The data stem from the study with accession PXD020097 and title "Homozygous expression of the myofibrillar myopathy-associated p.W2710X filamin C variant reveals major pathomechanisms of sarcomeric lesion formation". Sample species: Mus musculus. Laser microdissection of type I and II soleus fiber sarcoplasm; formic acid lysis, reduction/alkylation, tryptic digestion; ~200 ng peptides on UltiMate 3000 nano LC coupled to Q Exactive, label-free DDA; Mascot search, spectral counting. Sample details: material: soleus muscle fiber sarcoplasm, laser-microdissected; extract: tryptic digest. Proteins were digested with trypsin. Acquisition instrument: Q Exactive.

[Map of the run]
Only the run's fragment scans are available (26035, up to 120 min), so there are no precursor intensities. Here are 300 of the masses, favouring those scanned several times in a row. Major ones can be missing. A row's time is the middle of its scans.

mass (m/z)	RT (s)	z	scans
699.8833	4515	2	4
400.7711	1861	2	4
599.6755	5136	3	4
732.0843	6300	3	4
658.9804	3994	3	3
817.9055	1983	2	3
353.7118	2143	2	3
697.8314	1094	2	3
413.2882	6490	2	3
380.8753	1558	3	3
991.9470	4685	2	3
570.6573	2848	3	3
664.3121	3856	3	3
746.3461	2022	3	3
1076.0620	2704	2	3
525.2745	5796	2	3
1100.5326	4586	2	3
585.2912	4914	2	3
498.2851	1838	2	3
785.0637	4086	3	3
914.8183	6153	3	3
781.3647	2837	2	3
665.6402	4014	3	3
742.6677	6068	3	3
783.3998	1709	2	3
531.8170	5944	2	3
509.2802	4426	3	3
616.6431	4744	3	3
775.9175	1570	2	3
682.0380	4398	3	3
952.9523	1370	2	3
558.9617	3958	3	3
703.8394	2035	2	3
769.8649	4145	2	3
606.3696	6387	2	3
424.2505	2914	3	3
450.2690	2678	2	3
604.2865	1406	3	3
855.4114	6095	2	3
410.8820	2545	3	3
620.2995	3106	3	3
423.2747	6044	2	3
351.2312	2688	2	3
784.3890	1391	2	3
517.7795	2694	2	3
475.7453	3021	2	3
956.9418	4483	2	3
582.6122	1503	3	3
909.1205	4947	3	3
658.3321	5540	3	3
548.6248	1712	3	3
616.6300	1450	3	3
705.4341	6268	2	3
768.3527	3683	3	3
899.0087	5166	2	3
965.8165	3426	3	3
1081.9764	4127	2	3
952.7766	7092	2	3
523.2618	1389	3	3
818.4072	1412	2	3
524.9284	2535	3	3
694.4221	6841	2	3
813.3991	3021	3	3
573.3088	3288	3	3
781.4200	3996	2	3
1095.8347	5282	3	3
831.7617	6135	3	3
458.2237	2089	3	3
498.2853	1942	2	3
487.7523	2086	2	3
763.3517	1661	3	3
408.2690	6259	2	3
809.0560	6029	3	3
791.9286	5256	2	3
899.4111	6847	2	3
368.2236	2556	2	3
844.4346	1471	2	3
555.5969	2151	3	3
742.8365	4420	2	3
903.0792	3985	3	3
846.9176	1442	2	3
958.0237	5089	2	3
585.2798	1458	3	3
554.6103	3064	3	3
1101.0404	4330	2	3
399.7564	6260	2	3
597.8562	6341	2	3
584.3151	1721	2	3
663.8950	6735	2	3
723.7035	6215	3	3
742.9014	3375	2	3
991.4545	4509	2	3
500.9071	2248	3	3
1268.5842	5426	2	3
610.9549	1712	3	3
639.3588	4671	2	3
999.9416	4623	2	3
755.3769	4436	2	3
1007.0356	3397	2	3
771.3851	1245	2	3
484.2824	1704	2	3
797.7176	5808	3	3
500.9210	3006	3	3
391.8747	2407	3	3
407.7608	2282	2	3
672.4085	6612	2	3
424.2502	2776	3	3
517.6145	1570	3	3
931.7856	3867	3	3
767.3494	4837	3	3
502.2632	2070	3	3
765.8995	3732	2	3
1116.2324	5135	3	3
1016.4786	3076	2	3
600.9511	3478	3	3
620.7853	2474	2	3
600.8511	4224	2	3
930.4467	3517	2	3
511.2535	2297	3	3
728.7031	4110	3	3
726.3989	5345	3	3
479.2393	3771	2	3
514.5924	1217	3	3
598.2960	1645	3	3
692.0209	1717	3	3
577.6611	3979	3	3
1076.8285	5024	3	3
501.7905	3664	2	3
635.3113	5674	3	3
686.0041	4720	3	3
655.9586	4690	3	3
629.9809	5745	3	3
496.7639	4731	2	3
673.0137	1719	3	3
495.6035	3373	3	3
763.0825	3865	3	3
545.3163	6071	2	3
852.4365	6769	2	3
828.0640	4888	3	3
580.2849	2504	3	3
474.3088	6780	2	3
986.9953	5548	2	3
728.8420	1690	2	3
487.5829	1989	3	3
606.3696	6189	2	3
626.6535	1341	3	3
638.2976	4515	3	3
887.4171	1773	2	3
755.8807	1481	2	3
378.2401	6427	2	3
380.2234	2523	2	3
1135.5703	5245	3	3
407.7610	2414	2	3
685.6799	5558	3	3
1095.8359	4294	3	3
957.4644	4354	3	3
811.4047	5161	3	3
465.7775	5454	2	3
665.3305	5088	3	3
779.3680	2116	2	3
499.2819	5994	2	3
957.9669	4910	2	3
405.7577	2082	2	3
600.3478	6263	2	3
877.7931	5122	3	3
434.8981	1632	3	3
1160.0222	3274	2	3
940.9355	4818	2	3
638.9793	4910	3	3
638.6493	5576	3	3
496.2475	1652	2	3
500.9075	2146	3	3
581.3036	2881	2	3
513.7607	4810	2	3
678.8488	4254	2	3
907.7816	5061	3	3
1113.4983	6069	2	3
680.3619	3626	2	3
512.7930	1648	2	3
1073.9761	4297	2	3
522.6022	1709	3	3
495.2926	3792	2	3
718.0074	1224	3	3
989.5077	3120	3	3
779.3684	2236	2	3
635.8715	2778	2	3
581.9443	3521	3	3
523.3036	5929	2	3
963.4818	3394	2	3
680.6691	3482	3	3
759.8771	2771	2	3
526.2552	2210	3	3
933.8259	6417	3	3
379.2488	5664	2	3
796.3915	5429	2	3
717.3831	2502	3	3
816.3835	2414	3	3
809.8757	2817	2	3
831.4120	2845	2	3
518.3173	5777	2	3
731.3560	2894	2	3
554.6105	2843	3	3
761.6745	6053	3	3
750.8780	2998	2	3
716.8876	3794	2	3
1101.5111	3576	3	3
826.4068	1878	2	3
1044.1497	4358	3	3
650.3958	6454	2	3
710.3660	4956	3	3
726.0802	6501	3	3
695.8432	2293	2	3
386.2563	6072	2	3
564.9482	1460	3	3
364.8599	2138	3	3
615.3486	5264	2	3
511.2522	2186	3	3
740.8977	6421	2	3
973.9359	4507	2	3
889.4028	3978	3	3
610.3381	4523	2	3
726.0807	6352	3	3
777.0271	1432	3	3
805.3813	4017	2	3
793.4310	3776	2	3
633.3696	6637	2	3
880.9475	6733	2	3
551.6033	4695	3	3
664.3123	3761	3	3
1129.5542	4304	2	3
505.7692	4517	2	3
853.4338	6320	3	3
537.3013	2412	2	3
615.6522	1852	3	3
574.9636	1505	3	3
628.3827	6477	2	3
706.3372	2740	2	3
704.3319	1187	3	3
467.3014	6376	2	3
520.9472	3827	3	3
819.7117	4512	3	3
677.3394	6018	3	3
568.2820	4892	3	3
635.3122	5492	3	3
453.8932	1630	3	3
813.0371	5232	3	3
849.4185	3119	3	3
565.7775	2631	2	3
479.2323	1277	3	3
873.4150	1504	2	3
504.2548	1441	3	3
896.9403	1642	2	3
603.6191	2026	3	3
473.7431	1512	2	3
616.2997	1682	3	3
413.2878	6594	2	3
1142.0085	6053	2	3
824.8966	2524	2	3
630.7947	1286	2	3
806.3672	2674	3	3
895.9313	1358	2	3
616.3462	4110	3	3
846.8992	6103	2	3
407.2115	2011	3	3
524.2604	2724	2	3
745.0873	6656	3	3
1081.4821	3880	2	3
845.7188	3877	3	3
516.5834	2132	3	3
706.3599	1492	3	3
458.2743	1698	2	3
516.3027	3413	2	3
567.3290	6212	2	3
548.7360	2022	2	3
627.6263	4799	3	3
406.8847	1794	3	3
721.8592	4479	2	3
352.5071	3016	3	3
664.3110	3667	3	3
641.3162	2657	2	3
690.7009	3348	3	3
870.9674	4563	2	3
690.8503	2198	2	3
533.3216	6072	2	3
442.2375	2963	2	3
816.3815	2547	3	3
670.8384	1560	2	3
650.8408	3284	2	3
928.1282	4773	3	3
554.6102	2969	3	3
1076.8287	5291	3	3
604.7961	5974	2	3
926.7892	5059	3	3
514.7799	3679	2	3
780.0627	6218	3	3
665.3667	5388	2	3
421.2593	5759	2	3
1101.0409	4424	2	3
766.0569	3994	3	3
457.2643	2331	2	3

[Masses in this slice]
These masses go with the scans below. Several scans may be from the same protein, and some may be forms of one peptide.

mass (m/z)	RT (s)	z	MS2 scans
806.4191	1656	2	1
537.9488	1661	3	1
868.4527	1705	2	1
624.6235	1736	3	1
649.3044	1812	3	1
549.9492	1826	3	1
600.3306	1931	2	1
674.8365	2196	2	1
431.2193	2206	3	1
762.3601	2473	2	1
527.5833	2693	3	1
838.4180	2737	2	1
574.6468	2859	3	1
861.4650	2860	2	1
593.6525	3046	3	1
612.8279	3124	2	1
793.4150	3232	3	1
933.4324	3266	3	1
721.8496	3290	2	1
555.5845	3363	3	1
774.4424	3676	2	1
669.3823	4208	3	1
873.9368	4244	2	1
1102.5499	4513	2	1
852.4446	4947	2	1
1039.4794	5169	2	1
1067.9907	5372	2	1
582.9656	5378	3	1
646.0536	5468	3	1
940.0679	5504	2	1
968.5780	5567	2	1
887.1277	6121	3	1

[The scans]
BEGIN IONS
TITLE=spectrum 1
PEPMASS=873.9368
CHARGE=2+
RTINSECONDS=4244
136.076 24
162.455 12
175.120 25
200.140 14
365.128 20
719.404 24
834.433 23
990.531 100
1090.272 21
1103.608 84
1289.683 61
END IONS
Proposed sequence: VGDDAWIK[Formyl]DTTGTALR
Conf.: low
From: Titin (Ttn, A2ASS6), if the peptide is right
Fragment annotation:
* 175.120 = y1
* 719.404 = y7
* 834.433 = y8
* 990.531 = y9
* 1103.608 = y10
* 1289.683 = y11

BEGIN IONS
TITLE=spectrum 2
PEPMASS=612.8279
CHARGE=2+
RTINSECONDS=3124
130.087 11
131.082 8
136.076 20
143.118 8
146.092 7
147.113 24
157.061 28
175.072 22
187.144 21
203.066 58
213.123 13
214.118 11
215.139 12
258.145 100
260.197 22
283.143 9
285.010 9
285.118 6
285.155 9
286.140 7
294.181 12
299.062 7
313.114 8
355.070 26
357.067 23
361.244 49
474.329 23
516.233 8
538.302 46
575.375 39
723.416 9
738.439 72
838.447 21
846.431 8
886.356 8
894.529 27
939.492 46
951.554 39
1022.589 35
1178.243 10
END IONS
Proposed sequence: SDAGK[Formyl]YTITLK
Conf.: high
From: Titin (Ttn, A2ASS6)
Fragment annotation:
* 130.087 = y1-NH3
* 136.076 = immonium Y
* 147.113 = y1
* 175.072 = a2
* 187.144 = int. TI-CO
* 203.066 = b2
* 214.118 = int. GK[Formyl]
* 215.139 = int. TI
* 260.197 = y2
* 285.155 = int. AGK[Formyl]
* 313.114 = b4-H2O
* 361.244 = y3
* 474.329 = y4
* 575.375 = y5
* 738.439 = y6
* 894.529 = y7
* 951.554 = y8
* 1022.589 = y9

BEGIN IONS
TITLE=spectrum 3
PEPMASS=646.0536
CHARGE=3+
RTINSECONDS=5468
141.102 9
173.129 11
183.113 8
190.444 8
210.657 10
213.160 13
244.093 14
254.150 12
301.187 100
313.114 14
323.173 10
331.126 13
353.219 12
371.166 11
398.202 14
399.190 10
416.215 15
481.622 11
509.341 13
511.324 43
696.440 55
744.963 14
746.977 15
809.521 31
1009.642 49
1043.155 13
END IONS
Proposed sequence: not identified

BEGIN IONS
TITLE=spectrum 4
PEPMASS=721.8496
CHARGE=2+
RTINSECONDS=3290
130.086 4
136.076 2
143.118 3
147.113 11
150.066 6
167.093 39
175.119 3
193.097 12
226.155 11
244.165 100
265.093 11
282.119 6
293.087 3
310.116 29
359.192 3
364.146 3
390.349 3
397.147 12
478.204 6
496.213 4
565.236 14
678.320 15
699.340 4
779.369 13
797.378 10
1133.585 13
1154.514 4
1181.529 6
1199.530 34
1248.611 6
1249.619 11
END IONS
Proposed sequence: [Carbamidomethyl]-HDSVSLTWTDPK
Conf.: low
Next best: H[Carbamidomethyl]DSVSLTWTDPK - low
Localization is not certain.
From: Titin (Ttn, A2ASS6)
Fragment annotation (top candidate):
* 130.086 = y1-NH3
* 147.113 = y1
* 167.093 = a1
* 226.155 = y2-H2O
* 244.165 = y2
* 282.119 = a2
* 310.116 = b2
* 359.192 = y3
* 397.147 = b3
* 478.204 = b4-H2O
* 496.213 = b4
* 565.236 = b5-H2O
* 678.320 = b6-H2O
* 779.369 = b7-H2O
* 797.378 = b7
* 1133.585 = y10
* 1181.529 = b10-H2O
* 1199.530 = b10
* 1248.611 = y11

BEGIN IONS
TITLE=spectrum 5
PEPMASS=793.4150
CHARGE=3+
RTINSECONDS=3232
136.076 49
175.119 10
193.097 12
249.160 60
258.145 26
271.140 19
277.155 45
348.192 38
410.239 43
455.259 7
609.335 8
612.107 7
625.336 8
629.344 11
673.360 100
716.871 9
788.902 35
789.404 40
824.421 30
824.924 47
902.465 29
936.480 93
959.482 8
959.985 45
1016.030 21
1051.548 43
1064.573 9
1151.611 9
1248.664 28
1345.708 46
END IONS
Proposed sequence: IYALNK[Formyl]AGSSPPSKPTEYVTAR
Conf.: high
From: Titin (Ttn, A2ASS6)
Fragment annotation:
* 136.076 = immonium Y
* 175.119 = y1
* 249.160 = a2
* 271.140 = int. NK[Formyl]
* 277.155 = b2
* 348.192 = b3
* 410.239 = int. PPSK
* 455.259 = int. ALNK[Formyl]
* 609.335 = y5
* 673.360 = y12²⁺
* 716.871 = y13²⁺
* 788.902 = y15²⁺
* 789.404 = y15²⁺ iso1
* 824.421 = y16²⁺
* 824.924 = y16²⁺ iso1
* 902.465 = y17²⁺
* 936.480 = y8
* 959.482 = y18²⁺
* 1016.030 = y19²⁺
* 1051.548 = y20²⁺
* 1064.573 = y9
* 1151.611 = y10
* 1248.664 = y11
* 1345.708 = y12

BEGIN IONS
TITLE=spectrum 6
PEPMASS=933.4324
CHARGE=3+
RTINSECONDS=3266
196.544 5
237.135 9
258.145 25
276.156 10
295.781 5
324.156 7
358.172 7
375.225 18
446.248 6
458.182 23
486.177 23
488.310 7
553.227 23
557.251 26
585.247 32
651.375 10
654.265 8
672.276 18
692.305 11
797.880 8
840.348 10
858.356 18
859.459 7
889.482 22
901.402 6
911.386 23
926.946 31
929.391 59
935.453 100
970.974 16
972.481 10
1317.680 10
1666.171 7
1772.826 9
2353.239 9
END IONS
Proposed sequence: TSC[Carbamidomethyl]HVSWAPPENDGGSQVTHYIVEK
Conf.: very high
From: Titin (Ttn, A2ASS6)
Fragment annotation:
* 237.135 = int. HV
* 258.145 = y2-H2O
* 276.156 = y2
* 324.156 = int. PPE
* 375.225 = y3
* 458.182 = a4
* 486.177 = b4
* 488.310 = y4
* 553.227 = int. PPEND
* 557.251 = a5
* 585.247 = b5
* 651.375 = y5
* 654.265 = b6-H2O
* 672.276 = b6
* 840.348 = b7-H2O
* 858.356 = b7
* 889.482 = y7
* 901.402 = a8
* 911.386 = b8-H2O
* 926.946 = y17-NH3²⁺
* 929.391 = b8
* 935.453 = y17²⁺
* 970.974 = y18²⁺
* 1317.680 = y12
* 1772.826 = y16

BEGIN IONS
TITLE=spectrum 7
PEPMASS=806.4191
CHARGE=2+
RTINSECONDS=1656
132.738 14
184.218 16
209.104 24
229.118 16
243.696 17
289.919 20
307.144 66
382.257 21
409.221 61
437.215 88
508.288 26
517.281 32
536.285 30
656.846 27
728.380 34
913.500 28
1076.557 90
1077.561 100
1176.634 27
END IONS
Proposed sequence: VEAHVYGKPNPIC[Carbamidomethyl]K
Conf.: very high
From: Titin (Ttn, A2ASS6)
Fragment annotation:
* 209.104 = int. AH
* 229.118 = b2
* 307.144 = y2
* 409.221 = a4
* 437.215 = b4
* 508.288 = a5
* 517.281 = y4
* 536.285 = b5
* 656.846 = y11²⁺
* 728.380 = y6
* 913.500 = y8
* 1076.557 = y9
* 1077.561 = b10-H2O

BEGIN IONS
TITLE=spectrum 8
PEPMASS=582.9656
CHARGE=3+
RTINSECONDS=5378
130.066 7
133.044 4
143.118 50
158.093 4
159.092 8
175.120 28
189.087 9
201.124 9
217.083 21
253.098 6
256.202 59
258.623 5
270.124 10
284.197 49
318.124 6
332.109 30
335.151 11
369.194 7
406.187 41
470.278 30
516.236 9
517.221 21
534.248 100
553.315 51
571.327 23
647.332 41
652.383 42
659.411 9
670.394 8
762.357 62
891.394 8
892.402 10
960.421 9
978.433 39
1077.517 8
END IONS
Proposed sequence: [Carbamidomethyl]-LLWTVVSEDIQAC[Carbamidomethyl]R
Conf.: moderate
From: Titin (Ttn, A2ASS6), if the peptide is right
Fragment annotation:
* 133.044 = immonium C(cam)
* 143.118 = a1
* 158.093 = y1-NH3
* 159.092 = immonium W
* 175.120 = y1
* 189.087 = int. SE-CO
* 201.124 = int. TV
* 217.083 = int. SE
* 256.202 = a2
* 284.197 = b2
* 318.124 = y2-NH3
* 332.109 = int. SED
* 335.151 = y2
* 406.187 = y3
* 470.278 = b3
* 516.236 = y4-H2O
* 517.221 = y4-NH3
* 534.248 = y4
* 553.315 = b4-H2O
* 571.327 = b4
* 647.332 = y5
* 652.383 = b5-H2O
* 670.394 = b5
* 762.357 = y6
* 891.394 = y7
* 960.421 = y8-H2O
* 978.433 = y8

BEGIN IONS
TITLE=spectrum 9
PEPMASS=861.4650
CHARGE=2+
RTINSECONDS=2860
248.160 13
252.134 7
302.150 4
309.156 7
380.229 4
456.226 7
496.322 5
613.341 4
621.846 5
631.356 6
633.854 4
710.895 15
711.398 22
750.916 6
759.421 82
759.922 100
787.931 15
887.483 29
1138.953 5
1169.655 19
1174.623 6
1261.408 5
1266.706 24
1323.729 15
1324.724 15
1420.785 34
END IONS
Proposed sequence: FGPPGPPGKPEISNVTK
Conf.: very high
From: Titin (Ttn, A2ASS6)
Fragment annotation:
* 248.160 = y2
* 252.134 = int. GPP
* 302.150 = b3
* 309.156 = int. GPPG
* 380.229 = int. PPGK
* 456.226 = b5
* 633.854 = y12²⁺
* 710.895 = y14²⁺
* 711.398 = y14²⁺ iso1
* 759.421 = y15²⁺
* 759.922 = y15²⁺ iso1
* 787.931 = y16²⁺
* 887.483 = y8
* 1169.655 = y11
* 1174.623 = b12
* 1266.706 = y12
* 1323.729 = y13
* 1324.724 = y13 iso1
* 1420.785 = y14

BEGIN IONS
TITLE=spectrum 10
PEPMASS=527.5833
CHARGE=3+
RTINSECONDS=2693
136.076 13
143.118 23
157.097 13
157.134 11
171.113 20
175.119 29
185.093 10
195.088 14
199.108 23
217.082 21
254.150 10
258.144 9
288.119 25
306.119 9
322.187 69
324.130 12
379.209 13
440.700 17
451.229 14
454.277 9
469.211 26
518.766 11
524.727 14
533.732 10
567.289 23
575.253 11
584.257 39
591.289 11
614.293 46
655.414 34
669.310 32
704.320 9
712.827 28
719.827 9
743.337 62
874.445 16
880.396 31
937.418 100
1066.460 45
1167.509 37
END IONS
Proposed sequence: [Carbamidomethyl]-VSGLTEGHEYEFR
Conf.: high
From: Titin (Ttn, A2ASS6)
Fragment annotation:
* 136.076 = immonium Y
* 143.118 = int. GL-CO
* 157.097 = b1
* 171.113 = int. GL
* 175.119 = y1
* 195.088 = int. GH
* 258.144 = int. SGL
* 288.119 = int. TEG
* 306.119 = int. EGH-H2O
* 322.187 = y2
* 324.130 = int. EGH
* 440.700 = y6²⁺
* 451.229 = y3
* 469.211 = y7²⁺
* 524.727 = y8-H2O²⁺
* 533.732 = y8²⁺
* 575.253 = y9-H2O²⁺
* 584.257 = y9²⁺
* 614.293 = y4
* 669.310 = y11²⁺
* 712.827 = y12²⁺
* 743.337 = y5
* 880.396 = y6
* 937.418 = y7
* 1066.460 = y8
* 1167.509 = y9

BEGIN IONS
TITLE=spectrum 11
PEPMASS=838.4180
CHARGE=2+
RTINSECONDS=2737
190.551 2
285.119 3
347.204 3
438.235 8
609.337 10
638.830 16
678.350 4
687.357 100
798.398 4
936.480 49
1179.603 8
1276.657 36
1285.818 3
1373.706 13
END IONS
Proposed sequence: AGSSPPSK[Formyl]PTEYVTAR
Conf.: low
From: Titin (Ttn, A2ASS6), if the peptide is right
Fragment annotation:
* 285.119 = b4-H2O
* 347.204 = y3
* 438.235 = int. PPSK[Formyl]
* 609.337 = y5
* 638.830 = y11²⁺
* 678.350 = y12-H2O²⁺
* 687.357 = y12²⁺
* 936.480 = y8
* 1179.603 = y10
* 1276.657 = y11
* 1373.706 = y12

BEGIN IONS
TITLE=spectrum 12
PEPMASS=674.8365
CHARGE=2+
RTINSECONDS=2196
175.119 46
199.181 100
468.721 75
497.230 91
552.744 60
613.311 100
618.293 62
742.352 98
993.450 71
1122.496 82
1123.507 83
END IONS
Proposed sequence: LIEGH[Carbamidomethyl]EYQFR
Conf.: moderate
From: Titin (Ttn, A2ASS6), if the peptide is right
Fragment annotation:
* 175.119 = y1
* 199.181 = a2
* 468.721 = y6²⁺
* 497.230 = y7²⁺
* 552.744 = y8-H2O²⁺
* 613.311 = y4
* 618.293 = y9²⁺
* 742.352 = y5
* 993.450 = y7
* 1122.496 = y8
* 1123.507 = y8 iso1

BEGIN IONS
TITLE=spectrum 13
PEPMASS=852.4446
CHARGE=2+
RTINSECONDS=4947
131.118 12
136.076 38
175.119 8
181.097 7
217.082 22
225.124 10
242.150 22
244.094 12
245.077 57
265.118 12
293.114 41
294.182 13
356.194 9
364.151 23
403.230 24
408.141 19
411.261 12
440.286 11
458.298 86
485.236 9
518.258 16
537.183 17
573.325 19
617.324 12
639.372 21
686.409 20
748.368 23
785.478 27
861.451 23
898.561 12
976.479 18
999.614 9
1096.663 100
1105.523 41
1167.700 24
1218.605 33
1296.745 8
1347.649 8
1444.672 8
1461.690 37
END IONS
Proposed sequence: DEYEAPTIVLDPTIK
Conf.: very high
From: Titin (Ttn, A2ASS6)
Fragment annotation:
* 136.076 = immonium Y
* 217.082 = a2
* 245.077 = b2
* 265.118 = int. EY-CO
* 293.114 = int. EY
* 364.151 = int. YEA
* 408.141 = b3
* 411.261 = int. PTIV
* 440.286 = y4-H2O
* 458.298 = y4
* 537.183 = b4
* 573.325 = y5
* 639.372 = int. PTIVLD
* 686.409 = y6
* 785.478 = y7
* 898.561 = y8
* 999.614 = y9
* 1096.663 = y10
* 1167.700 = y11
* 1296.745 = y12
Looks chimeric with: LQNEIEDLMVDVER [z=2] - y1 175.119, b2 242.150, b3 356.194, y3 403.230, b4 485.236, y4 518.258, y5 617.324, y6 748.368, y7 861.451, y8 976.479, y9 1105.523, y10 1218.605, y11 1347.649, y12 1461.690

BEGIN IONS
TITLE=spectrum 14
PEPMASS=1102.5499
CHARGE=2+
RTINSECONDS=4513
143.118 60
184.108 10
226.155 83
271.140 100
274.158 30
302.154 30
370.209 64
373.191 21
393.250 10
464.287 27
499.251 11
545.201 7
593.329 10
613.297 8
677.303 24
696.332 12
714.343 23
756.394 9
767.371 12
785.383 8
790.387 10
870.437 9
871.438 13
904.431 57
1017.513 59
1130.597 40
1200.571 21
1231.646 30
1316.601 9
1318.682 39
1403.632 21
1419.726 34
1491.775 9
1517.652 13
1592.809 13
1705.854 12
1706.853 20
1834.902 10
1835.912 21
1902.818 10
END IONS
Proposed sequence: [Carbamidomethyl]-VNVENTATSTILNINEC[Carbamidomethyl]VR
Conf.: moderate
From: Titin (Ttn, A2ASS6), if the peptide is right
Fragment annotation:
* 271.140 = b2
* 370.209 = b3
* 499.251 = b4
* 613.297 = b5
* 677.303 = y5
* 696.332 = b6-H2O
* 714.343 = b6
* 767.371 = b7-H2O
* 785.383 = b7
* 790.387 = y6
* 904.431 = y7
* 1017.513 = y8
* 1130.597 = y9
* 1231.646 = y10
* 1318.682 = y11
* 1419.726 = y12
* 1705.854 = y15
* 1706.853 = y15 iso1
* 1834.902 = y16
* 1835.912 = y16 iso1

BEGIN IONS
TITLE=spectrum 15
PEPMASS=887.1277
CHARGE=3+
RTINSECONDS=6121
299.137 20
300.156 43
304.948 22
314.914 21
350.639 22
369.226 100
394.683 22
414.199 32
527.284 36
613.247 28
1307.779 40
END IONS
Proposed sequence: [Formyl]-TAVNISQPSEPSDPVTILAENVPPR
Conf.: low
From: Titin (Ttn, A2ASS6), if the peptide is right
Fragment annotation:
* 300.156 = b3
* 369.226 = y3
* 414.199 = b4
* 527.284 = b5
* 613.247 = int. PSEPSD

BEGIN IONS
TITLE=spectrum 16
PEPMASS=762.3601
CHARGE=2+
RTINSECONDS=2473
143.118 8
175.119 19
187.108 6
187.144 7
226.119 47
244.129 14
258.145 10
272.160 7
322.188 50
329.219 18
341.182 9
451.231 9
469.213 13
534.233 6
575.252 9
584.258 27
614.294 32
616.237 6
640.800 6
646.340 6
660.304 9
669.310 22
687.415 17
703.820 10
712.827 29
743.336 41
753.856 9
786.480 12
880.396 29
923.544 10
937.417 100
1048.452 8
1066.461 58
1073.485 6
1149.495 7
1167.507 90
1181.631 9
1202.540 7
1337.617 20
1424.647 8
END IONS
Compared with scan 10, this peptide measures about 57.02 Da lighter. Shared peaks include scan 10's y6, y7, y7²⁺, y8, y9, y9²⁺, y11²⁺ and y12²⁺.
Proposed sequence: VSGLTEGHEYEFR
Conf.: very high
From: Titin (Ttn, A2ASS6)
Fragment annotation:
* 175.119 = y1
* 187.108 = b2
* 226.119 = b3-H2O
* 244.129 = b3
* 258.145 = int. SGL
* 272.160 = int. GLT
* 322.188 = y2
* 451.231 = y3
* 469.213 = y7²⁺
* 575.252 = y9-H2O²⁺
* 584.258 = y9²⁺
* 614.294 = y4
* 640.800 = y10²⁺
* 660.304 = y11-H2O²⁺
* 669.310 = y11²⁺
* 703.820 = y12-H2O²⁺
* 712.827 = y12²⁺
* 743.336 = y5
* 880.396 = y6
* 937.417 = y7
* 1048.452 = y8-H2O
* 1066.461 = y8
* 1073.485 = b10
* 1149.495 = y9-H2O
* 1167.507 = y9
* 1202.540 = b11
* 1337.617 = y11
* 1424.647 = y12
Looks chimeric with: TLQEEHVTVAQLR [z=2] - y6 687.415, y7 786.480, y8 923.544, y10 1181.631

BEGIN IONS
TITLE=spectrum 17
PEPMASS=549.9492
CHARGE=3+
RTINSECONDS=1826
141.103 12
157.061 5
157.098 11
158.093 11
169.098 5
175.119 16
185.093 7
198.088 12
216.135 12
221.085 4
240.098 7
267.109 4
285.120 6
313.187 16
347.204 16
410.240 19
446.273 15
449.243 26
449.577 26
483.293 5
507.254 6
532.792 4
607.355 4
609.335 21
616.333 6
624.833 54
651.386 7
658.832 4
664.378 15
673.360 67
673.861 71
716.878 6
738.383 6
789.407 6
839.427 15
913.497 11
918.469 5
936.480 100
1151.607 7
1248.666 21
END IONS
Against scan 5, the neutral mass is about 730.40 Da lighter. Recurring here: that scan's y1, y5, y8, y10, y11, y12²⁺ and y13²⁺.
Proposed sequence: AGSSPPSKPTEYVTAR
Conf.: very high
From: Titin (Ttn, A2ASS6)
Fragment annotation:
* 157.098 = int. SP-CO
* 158.093 = y1-NH3
* 175.119 = y1
* 185.093 = int. SP
* 198.088 = b3-H2O
* 216.135 = int. SK
* 285.120 = b4-H2O
* 313.187 = int. PSK
* 347.204 = y3
* 410.240 = int. PPSK
* 446.273 = y4
* 532.792 = y9²⁺
* 609.335 = y5
* 624.833 = y11²⁺
* 673.360 = y12²⁺
* 673.861 = y12²⁺ iso1
* 716.878 = y13²⁺
* 738.383 = y6
* 839.427 = y7
* 918.469 = y8-H2O
* 936.480 = y8
* 1151.607 = y10
* 1248.666 = y11

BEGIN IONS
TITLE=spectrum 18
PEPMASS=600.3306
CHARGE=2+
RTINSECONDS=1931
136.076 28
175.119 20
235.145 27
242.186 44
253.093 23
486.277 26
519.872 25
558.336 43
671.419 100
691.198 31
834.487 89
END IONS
Proposed sequence: IDHYIVQK[Formyl]R
Conf.: high
From: Titin (Ttn, A2ASS6)
Fragment annotation:
* 136.076 = immonium Y
* 175.119 = y1
* 253.093 = int. DH
* 486.277 = y7²⁺
* 558.336 = y4
* 671.419 = y5
* 834.487 = y6

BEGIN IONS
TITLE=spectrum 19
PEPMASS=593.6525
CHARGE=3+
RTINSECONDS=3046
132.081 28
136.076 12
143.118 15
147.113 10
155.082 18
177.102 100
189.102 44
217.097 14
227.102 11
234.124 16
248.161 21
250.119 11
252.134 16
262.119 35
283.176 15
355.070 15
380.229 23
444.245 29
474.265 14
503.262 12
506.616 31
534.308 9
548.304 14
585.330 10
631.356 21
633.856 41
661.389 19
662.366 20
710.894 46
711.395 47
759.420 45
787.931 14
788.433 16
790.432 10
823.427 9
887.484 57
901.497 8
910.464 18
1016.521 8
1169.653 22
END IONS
Relative to scan 9, this peptide measures about 57.02 Da heavier. Recurring here: scan 9's y2, y8, y11, y12²⁺, y14²⁺, y15²⁺ and y16²⁺.
Proposed sequence: [Carbamidomethyl]-FGPPGPPGKPEISNVTK
Conf.: high
From: Titin (Ttn, A2ASS6)
Fragment annotation:
* 147.113 = y1
* 155.082 = int. GP
* 177.102 = a1
* 227.102 = int. PE
* 234.124 = a2
* 248.161 = y2
* 252.134 = int. GPP
* 262.119 = b2
* 283.176 = int. PGK
* 380.229 = int. PPGK
* 444.245 = y8²⁺
* 474.265 = y14³⁺
* 503.262 = int. PPGPPG
* 506.616 = y15³⁺
* 534.308 = int. PGPPGK
* 548.304 = y5
* 585.330 = y11²⁺
* 633.856 = y12²⁺
* 661.389 = y6
* 662.366 = y13²⁺
* 710.894 = y14²⁺
* 711.395 = y14²⁺ iso1
* 759.420 = y15²⁺
* 787.931 = y16²⁺
* 788.433 = y16²⁺ iso1
* 790.432 = y7
* 887.484 = y8
* 1169.653 = y11

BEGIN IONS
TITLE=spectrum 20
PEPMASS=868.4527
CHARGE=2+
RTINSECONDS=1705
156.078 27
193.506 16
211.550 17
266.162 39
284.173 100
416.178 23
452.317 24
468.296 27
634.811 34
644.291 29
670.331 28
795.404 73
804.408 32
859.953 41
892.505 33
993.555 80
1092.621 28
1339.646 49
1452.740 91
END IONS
Proposed sequence: KGDDEVVTSSHLAIHK
Conf.: very high
From: Titin (Ttn, A2ASS6)
Fragment annotation:
* 266.162 = y2-H2O
* 284.173 = y2
* 416.178 = b4
* 468.296 = y4
* 634.811 = b12²⁺
* 644.291 = b6
* 670.331 = b13²⁺
* 795.404 = b15²⁺
* 804.408 = y15²⁺
* 892.505 = y8
* 993.555 = y9
* 1092.621 = y10
* 1339.646 = b13
* 1452.740 = b14

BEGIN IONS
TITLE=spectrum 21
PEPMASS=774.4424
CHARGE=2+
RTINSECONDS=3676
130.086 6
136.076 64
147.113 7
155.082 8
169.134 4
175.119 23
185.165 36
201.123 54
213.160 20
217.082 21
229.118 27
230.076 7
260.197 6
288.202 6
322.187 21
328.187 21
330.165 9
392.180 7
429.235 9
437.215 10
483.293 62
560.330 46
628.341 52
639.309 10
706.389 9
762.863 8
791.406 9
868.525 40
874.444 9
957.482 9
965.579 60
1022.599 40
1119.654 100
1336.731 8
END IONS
Proposed sequence: VLDTPGPPQNLK[Formyl]IK
Conf.: high
From: Titin (Ttn, A2ASS6)
Fragment annotation:
* 130.086 = y1-NH3
* 147.113 = y1
* 155.082 = int. PG
* 185.165 = a2
* 201.123 = int. LD-CO
* 213.160 = b2
* 217.082 = int. DT
* 229.118 = int. LD
* 260.197 = y2
* 328.187 = b3
* 330.165 = int. LDT
* 429.235 = b4
* 437.215 = int. PPQN
* 483.293 = y8²⁺
* 560.330 = y10²⁺
* 706.389 = int. PPQNLK[Formyl]
* 868.525 = y7
* 965.579 = y8
* 1022.599 = y9
* 1119.654 = y10

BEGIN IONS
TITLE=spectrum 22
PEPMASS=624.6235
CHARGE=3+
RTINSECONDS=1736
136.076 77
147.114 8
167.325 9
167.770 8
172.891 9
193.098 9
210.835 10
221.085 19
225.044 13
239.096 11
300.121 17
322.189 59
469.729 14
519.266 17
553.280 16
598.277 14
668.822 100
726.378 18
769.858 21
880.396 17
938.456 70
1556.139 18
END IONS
Proposed sequence: IGYSDPSDVPDKH[Carbamidomethyl]C[Carbamidomethyl]PK
Conf.: low
From: Titin (Ttn, A2ASS6), if the peptide is right
Fragment annotation:
* 136.076 = immonium Y
* 147.114 = y1
* 300.121 = int. SDP
* 469.729 = y7²⁺
* 519.266 = y8²⁺
* 598.277 = y4
* 668.822 = y11²⁺
* 726.378 = y5
* 769.858 = y13²⁺
* 938.456 = y7

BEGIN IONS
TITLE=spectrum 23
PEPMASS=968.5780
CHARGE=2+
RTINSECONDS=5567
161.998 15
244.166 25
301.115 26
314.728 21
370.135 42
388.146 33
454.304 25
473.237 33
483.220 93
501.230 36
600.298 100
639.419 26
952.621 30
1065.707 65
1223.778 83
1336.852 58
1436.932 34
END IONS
Proposed sequence: [Carbamidomethyl]-AGDSIVLSAISILGKPLPK
Conf.: moderate
From: Titin (Ttn, A2ASS6), if the peptide is right
Fragment annotation:
* 244.166 = y2
* 301.115 = b3
* 370.135 = b4-H2O
* 388.146 = b4
* 454.304 = y4
* 473.237 = a5
* 483.220 = b5-H2O
* 501.230 = b5
* 600.298 = b6
* 639.419 = y6
* 952.621 = y9
* 1065.707 = y10
* 1223.778 = y12
* 1336.852 = y13

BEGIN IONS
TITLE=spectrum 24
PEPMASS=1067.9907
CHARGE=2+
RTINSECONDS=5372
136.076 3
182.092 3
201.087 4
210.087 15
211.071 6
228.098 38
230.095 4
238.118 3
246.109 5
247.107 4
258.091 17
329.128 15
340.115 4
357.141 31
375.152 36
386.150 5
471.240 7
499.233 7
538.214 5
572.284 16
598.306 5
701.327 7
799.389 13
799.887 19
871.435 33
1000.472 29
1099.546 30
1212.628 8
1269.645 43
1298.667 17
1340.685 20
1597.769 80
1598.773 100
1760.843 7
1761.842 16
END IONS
Proposed sequence: [Carbamidomethyl]-STEYPC[Carbamidomethyl]AGLVEGLEYSFR
Conf.: moderate
From: Titin (Ttn, A2ASS6), if the peptide is right
Fragment annotation:
* 136.076 = immonium Y
* 228.098 = b2-H2O
* 230.095 = int. PC[Carbamidomethyl]-CO
* 246.109 = b2
* 258.091 = int. PC[Carbamidomethyl]
* 329.128 = int. PC[Carbamidomethyl]A
* 357.141 = b3-H2O
* 375.152 = b3
* 386.150 = int. PC[Carbamidomethyl]AG
* 499.233 = int. PC[Carbamidomethyl]AGL
* 538.214 = b4
* 572.284 = y4
* 598.306 = y10-NH3²⁺
* 701.327 = y5
* 799.389 = y14²⁺
* 799.887 = y14²⁺ iso1
* 871.435 = y7
* 1000.472 = y8
* 1099.546 = y9
* 1212.628 = y10
* 1269.645 = y11
* 1340.685 = y12
* 1597.769 = y14
* 1598.773 = y14 iso1
* 1760.843 = y15

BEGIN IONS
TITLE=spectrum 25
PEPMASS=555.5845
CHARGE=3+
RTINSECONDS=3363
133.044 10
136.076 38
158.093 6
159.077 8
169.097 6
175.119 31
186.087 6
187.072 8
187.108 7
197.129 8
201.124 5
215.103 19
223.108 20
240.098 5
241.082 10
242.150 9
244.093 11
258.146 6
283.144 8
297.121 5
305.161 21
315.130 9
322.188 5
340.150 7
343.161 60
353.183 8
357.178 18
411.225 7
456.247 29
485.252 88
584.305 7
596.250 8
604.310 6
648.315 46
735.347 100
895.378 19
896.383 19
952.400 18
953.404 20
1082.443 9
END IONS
Proposed sequence: VDQLQEGC[Carbamidomethyl]SYYFR
Conf.: very high
From: Titin (Ttn, A2ASS6)
Fragment annotation:
* 133.044 = immonium C(cam)
* 136.076 = immonium Y
* 158.093 = y1-NH3
* 159.077 = int. EG-CO
* 175.119 = y1
* 187.072 = int. EG
* 187.108 = a2
* 215.103 = b2
* 242.150 = int. QL
* 244.093 = int. DQ
* 297.121 = int. QEG-H2O
* 305.161 = y2-NH3
* 315.130 = int. QEG
* 322.188 = y2
* 343.161 = b3
* 357.178 = int. DQL
* 456.247 = b4
* 485.252 = y3
* 584.305 = b5
* 596.250 = y9-H2O²⁺
* 648.315 = y4
* 735.347 = y5
* 895.378 = y6
* 896.383 = y6 iso1
* 952.400 = y7
* 953.404 = y7 iso1

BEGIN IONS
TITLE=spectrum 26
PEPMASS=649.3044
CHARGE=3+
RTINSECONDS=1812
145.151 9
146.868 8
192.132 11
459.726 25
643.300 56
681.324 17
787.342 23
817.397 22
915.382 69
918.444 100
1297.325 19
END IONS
Proposed sequence: RPTDDGGSEITGYH[Carbamidomethyl]VER
Conf.: very low
Next best: RPTDDGGSEITGYHVE[Carbamidomethyl]R - very low
Localization is not certain.
From: Titin (Ttn, A2ASS6), if the peptide is right
Fragment annotation (top candidate):
* 459.726 = y7²⁺
* 643.300 = precursor-H2O³⁺
* 681.324 = y12²⁺
* 787.342 = y14-H2O²⁺
* 817.397 = y6
* 915.382 = b9
* 918.444 = y7

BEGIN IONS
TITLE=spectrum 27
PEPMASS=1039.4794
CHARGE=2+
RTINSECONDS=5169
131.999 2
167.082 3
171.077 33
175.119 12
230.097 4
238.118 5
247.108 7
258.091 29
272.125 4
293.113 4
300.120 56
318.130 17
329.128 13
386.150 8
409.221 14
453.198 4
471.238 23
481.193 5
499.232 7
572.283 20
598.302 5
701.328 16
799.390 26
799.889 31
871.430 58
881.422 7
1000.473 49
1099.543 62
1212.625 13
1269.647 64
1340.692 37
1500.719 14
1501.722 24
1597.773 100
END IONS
Proposed sequence: STEYPC[Carbamidomethyl]AGLVEGLEYSFR
Conf.: very high
From: Titin (Ttn, A2ASS6)
Fragment annotation:
* 171.077 = b2-H2O
* 175.119 = y1
* 230.097 = int. PC[Carbamidomethyl]-CO
* 258.091 = int. PC[Carbamidomethyl]
* 293.113 = int. EY
* 300.120 = b3-H2O
* 318.130 = b3
* 329.128 = int. PC[Carbamidomethyl]A
* 386.150 = int. PC[Carbamidomethyl]AG
* 409.221 = y3
* 453.198 = a4
* 481.193 = b4
* 499.232 = int. PC[Carbamidomethyl]AGL
* 572.283 = y4
* 598.302 = y10-NH3²⁺
* 701.328 = y5
* 799.390 = y14²⁺
* 799.889 = y14²⁺ iso1
* 871.430 = y7
* 1000.473 = y8
* 1099.543 = y9
* 1212.625 = y10
* 1269.647 = y11
* 1340.692 = y12
* 1500.719 = y13
* 1501.722 = y13 iso1
* 1597.773 = y14

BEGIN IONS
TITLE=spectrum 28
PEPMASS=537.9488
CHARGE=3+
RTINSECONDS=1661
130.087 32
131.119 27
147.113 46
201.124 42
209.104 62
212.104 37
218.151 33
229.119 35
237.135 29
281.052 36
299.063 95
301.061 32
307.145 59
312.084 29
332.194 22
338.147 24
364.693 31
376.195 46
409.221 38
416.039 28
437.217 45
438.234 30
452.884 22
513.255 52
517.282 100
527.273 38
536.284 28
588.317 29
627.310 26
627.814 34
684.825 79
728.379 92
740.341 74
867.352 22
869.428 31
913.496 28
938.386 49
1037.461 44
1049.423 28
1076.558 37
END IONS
The same neutral mass as scan 7, in a different charge state and at about the same time. The peaks in common include scan 7's b2, b4, b5, y2, y4, y6, y8 and y9.
Proposed sequence: VEAHVYGKPNPIC[Carbamidomethyl]K
Conf.: very high
From: Titin (Ttn, A2ASS6)
Fragment annotation:
* 130.087 = y1-NH3
* 147.113 = y1
* 201.124 = a2
* 229.119 = b2
* 307.145 = y2
* 338.147 = int. EAH
* 364.693 = y6²⁺
* 409.221 = a4
* 437.217 = b4
* 438.234 = y11³⁺
* 517.282 = y4
* 536.284 = b5
* 588.317 = y10²⁺
* 728.379 = y6
* 913.496 = y8
* 1076.558 = y9

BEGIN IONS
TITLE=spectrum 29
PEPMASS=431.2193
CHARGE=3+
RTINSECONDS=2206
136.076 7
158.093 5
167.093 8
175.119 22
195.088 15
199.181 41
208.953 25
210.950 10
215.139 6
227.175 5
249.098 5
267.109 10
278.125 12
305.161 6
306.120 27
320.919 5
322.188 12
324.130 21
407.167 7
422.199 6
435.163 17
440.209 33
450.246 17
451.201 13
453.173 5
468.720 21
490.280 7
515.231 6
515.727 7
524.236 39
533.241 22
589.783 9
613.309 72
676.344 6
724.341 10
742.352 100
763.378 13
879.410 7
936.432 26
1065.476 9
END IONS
Proposed sequence: LIEGHEYQFR
Conf.: very high
From: Titin (Ttn, A2ASS6)
Fragment annotation:
* 136.076 = immonium Y
* 158.093 = y1-NH3
* 167.093 = int. GH-CO
* 175.119 = y1
* 195.088 = int. GH
* 199.181 = a2
* 227.175 = b2
* 249.098 = int. HE-H2O
* 267.109 = int. HE
* 305.161 = y2-NH3
* 306.120 = int. EGH-H2O
* 322.188 = y2
* 324.130 = int. EGH
* 440.209 = y6²⁺
* 450.246 = y3
* 453.173 = int. EGHE
* 468.720 = y7²⁺
* 524.236 = y8-H2O²⁺
* 533.241 = y8²⁺
* 589.783 = y9²⁺
* 613.309 = y4
* 724.341 = y5-H2O
* 742.352 = y5
* 879.410 = y6
* 936.432 = y7
* 1065.476 = y8

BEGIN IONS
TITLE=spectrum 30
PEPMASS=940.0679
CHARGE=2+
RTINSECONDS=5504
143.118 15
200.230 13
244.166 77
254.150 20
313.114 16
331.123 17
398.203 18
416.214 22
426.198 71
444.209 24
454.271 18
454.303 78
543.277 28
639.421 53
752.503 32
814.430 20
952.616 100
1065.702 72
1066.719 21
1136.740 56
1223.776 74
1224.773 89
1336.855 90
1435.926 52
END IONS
Proposed sequence: AGDSIVLSAISILGKPLPK
Conf.: very high
From: Titin (Ttn, A2ASS6)
Fragment annotation:
* 244.166 = y2
* 313.114 = b4-H2O
* 331.123 = b4
* 416.214 = a5
* 426.198 = b5-H2O
* 444.209 = b5
* 454.303 = y4
* 543.277 = b6
* 639.421 = y6
* 752.503 = y7
* 814.430 = b9
* 952.616 = y9
* 1065.702 = y10
* 1136.740 = y11
* 1223.776 = y12
* 1224.773 = y12 iso1
* 1336.855 = y13
* 1435.926 = y14

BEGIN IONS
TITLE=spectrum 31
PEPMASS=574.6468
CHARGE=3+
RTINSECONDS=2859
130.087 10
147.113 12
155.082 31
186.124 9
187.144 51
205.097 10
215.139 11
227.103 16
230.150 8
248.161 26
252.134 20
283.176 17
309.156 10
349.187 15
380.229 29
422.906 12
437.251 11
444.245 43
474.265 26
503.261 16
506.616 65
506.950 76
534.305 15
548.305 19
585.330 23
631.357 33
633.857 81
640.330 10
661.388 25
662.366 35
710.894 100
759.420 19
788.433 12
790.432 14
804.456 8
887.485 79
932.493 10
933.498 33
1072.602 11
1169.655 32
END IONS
Same neutral mass as scan 9, at another charge and at about the same time. The peaks in common include that scan's y2, y8, y11, y12²⁺, y14²⁺ and y15²⁺.
Proposed sequence: FGPPGPPGKPEISNVTK
Conf.: very high
From: Titin (Ttn, A2ASS6)
Fragment annotation:
* 130.087 = y1-NH3
* 147.113 = y1
* 155.082 = int. GP
* 186.124 = int. GK
* 205.097 = b2
* 227.103 = int. PE
* 230.150 = y2-H2O
* 248.161 = y2
* 252.134 = int. GPP
* 283.176 = int. PGK
* 309.156 = int. GPPG
* 349.187 = int. PPGP
* 380.229 = int. PPGK
* 444.245 = y8²⁺
* 474.265 = y14³⁺
* 503.261 = int. PPGPPG
* 506.616 = y15³⁺
* 506.950 = y15³⁺ iso1
* 534.305 = int. PGPPGK
* 548.305 = y5
* 585.330 = y11²⁺
* 633.857 = y12²⁺
* 640.330 = int. PEISNV
* 661.388 = y6
* 662.366 = y13²⁺
* 710.894 = y14²⁺
* 759.420 = y15²⁺
* 790.432 = y7
* 887.485 = y8
* 932.493 = b10
* 1072.602 = y10
* 1169.655 = y11

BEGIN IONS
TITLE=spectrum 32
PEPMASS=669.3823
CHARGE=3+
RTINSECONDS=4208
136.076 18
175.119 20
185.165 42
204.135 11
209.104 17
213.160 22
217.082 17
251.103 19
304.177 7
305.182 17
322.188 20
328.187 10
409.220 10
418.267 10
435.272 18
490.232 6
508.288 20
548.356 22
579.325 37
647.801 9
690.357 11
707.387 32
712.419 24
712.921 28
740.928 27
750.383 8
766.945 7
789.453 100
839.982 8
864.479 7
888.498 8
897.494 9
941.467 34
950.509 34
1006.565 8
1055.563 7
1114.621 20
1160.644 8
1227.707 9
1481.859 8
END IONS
Proposed sequence: not identified

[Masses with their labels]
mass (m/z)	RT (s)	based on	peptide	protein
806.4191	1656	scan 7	VEAHVYGKPNPIC[Carbamidomethyl]K	Ttn
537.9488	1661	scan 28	VEAHVYGKPNPIC[Carbamidomethyl]K	Ttn
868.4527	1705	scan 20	KGDDEVVTSSHLAIHK	Ttn
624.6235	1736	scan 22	IGYSDPSDVPDKH[Carbamidomethyl]C[Carbamidomethyl]PK (only a guess)	Ttn, if the peptide is right
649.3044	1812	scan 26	RPTDDGGSEITGYH[Carbamidomethyl]VER (only a guess)	Ttn, if the peptide is right
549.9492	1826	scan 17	AGSSPPSKPTEYVTAR	Ttn
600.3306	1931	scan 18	IDHYIVQK[Formyl]R	Ttn
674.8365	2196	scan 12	LIEGH[Carbamidomethyl]EYQFR (uncertain)	Ttn, if the peptide is right
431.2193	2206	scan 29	LIEGHEYQFR	Ttn
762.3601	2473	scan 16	VSGLTEGHEYEFR	Ttn
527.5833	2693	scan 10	[Carbamidomethyl]-VSGLTEGHEYEFR	Ttn
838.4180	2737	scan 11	AGSSPPSK[Formyl]PTEYVTAR (only a guess)	Ttn, if the peptide is right
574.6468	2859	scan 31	FGPPGPPGKPEISNVTK	Ttn
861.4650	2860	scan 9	FGPPGPPGKPEISNVTK	Ttn
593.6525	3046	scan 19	[Carbamidomethyl]-FGPPGPPGKPEISNVTK	Ttn
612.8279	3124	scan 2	SDAGK[Formyl]YTITLK	Ttn
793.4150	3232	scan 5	IYALNK[Formyl]AGSSPPSKPTEYVTAR	Ttn
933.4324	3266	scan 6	TSC[Carbamidomethyl]HVSWAPPENDGGSQVTHYIVEK	Ttn
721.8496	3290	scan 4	[Carbamidomethyl]-HDSVSLTWTDPK (site uncertain)	Ttn
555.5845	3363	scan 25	VDQLQEGC[Carbamidomethyl]SYYFR	Ttn
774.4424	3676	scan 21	VLDTPGPPQNLK[Formyl]IK	Ttn
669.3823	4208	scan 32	unknown	-
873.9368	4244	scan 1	VGDDAWIK[Formyl]DTTGTALR (only a guess)	Ttn, if the peptide is right
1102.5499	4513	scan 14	[Carbamidomethyl]-VNVENTATSTILNINEC[Carbamidomethyl]VR (uncertain)	Ttn, if the peptide is right
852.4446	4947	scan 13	DEYEAPTIVLDPTIK	Ttn
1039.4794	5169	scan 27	STEYPC[Carbamidomethyl]AGLVEGLEYSFR	Ttn
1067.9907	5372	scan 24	[Carbamidomethyl]-STEYPC[Carbamidomethyl]AGLVEGLEYSFR (uncertain)	Ttn, if the peptide is right
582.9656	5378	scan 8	[Carbamidomethyl]-LLWTVVSEDIQAC[Carbamidomethyl]R (uncertain)	Ttn, if the peptide is right
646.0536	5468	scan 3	unknown	-
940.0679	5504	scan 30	AGDSIVLSAISILGKPLPK	Ttn
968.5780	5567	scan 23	[Carbamidomethyl]-AGDSIVLSAISILGKPLPK (uncertain)	Ttn, if the peptide is right
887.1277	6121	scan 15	[Formyl]-TAVNISQPSEPSDPVTILAENVPPR (only a guess)	Ttn, if the peptide is right

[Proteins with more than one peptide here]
- Scans 2, 4, 5, 6, 7, 9, 10, 13, 16, 17, 18, 19, 20, 21, 25, 27, 28, 29, 30 and 31: 16 peptides of Titin (Ttn, A2ASS6). These scans cover residues 20502-20526, 20707-20720, 20723-20738, 20937-20976, 21241-21250, 21837-21847, 21978-21989, 22160-22174, 22181-22199, 22358-22374, 23376-23384, 23505-23517, 23737-23750 and 23801-23813 of its 35213 residues. Scans 1, 8, 11, 12, 14, 15, 22, 23, 24 and 26 may belong here too.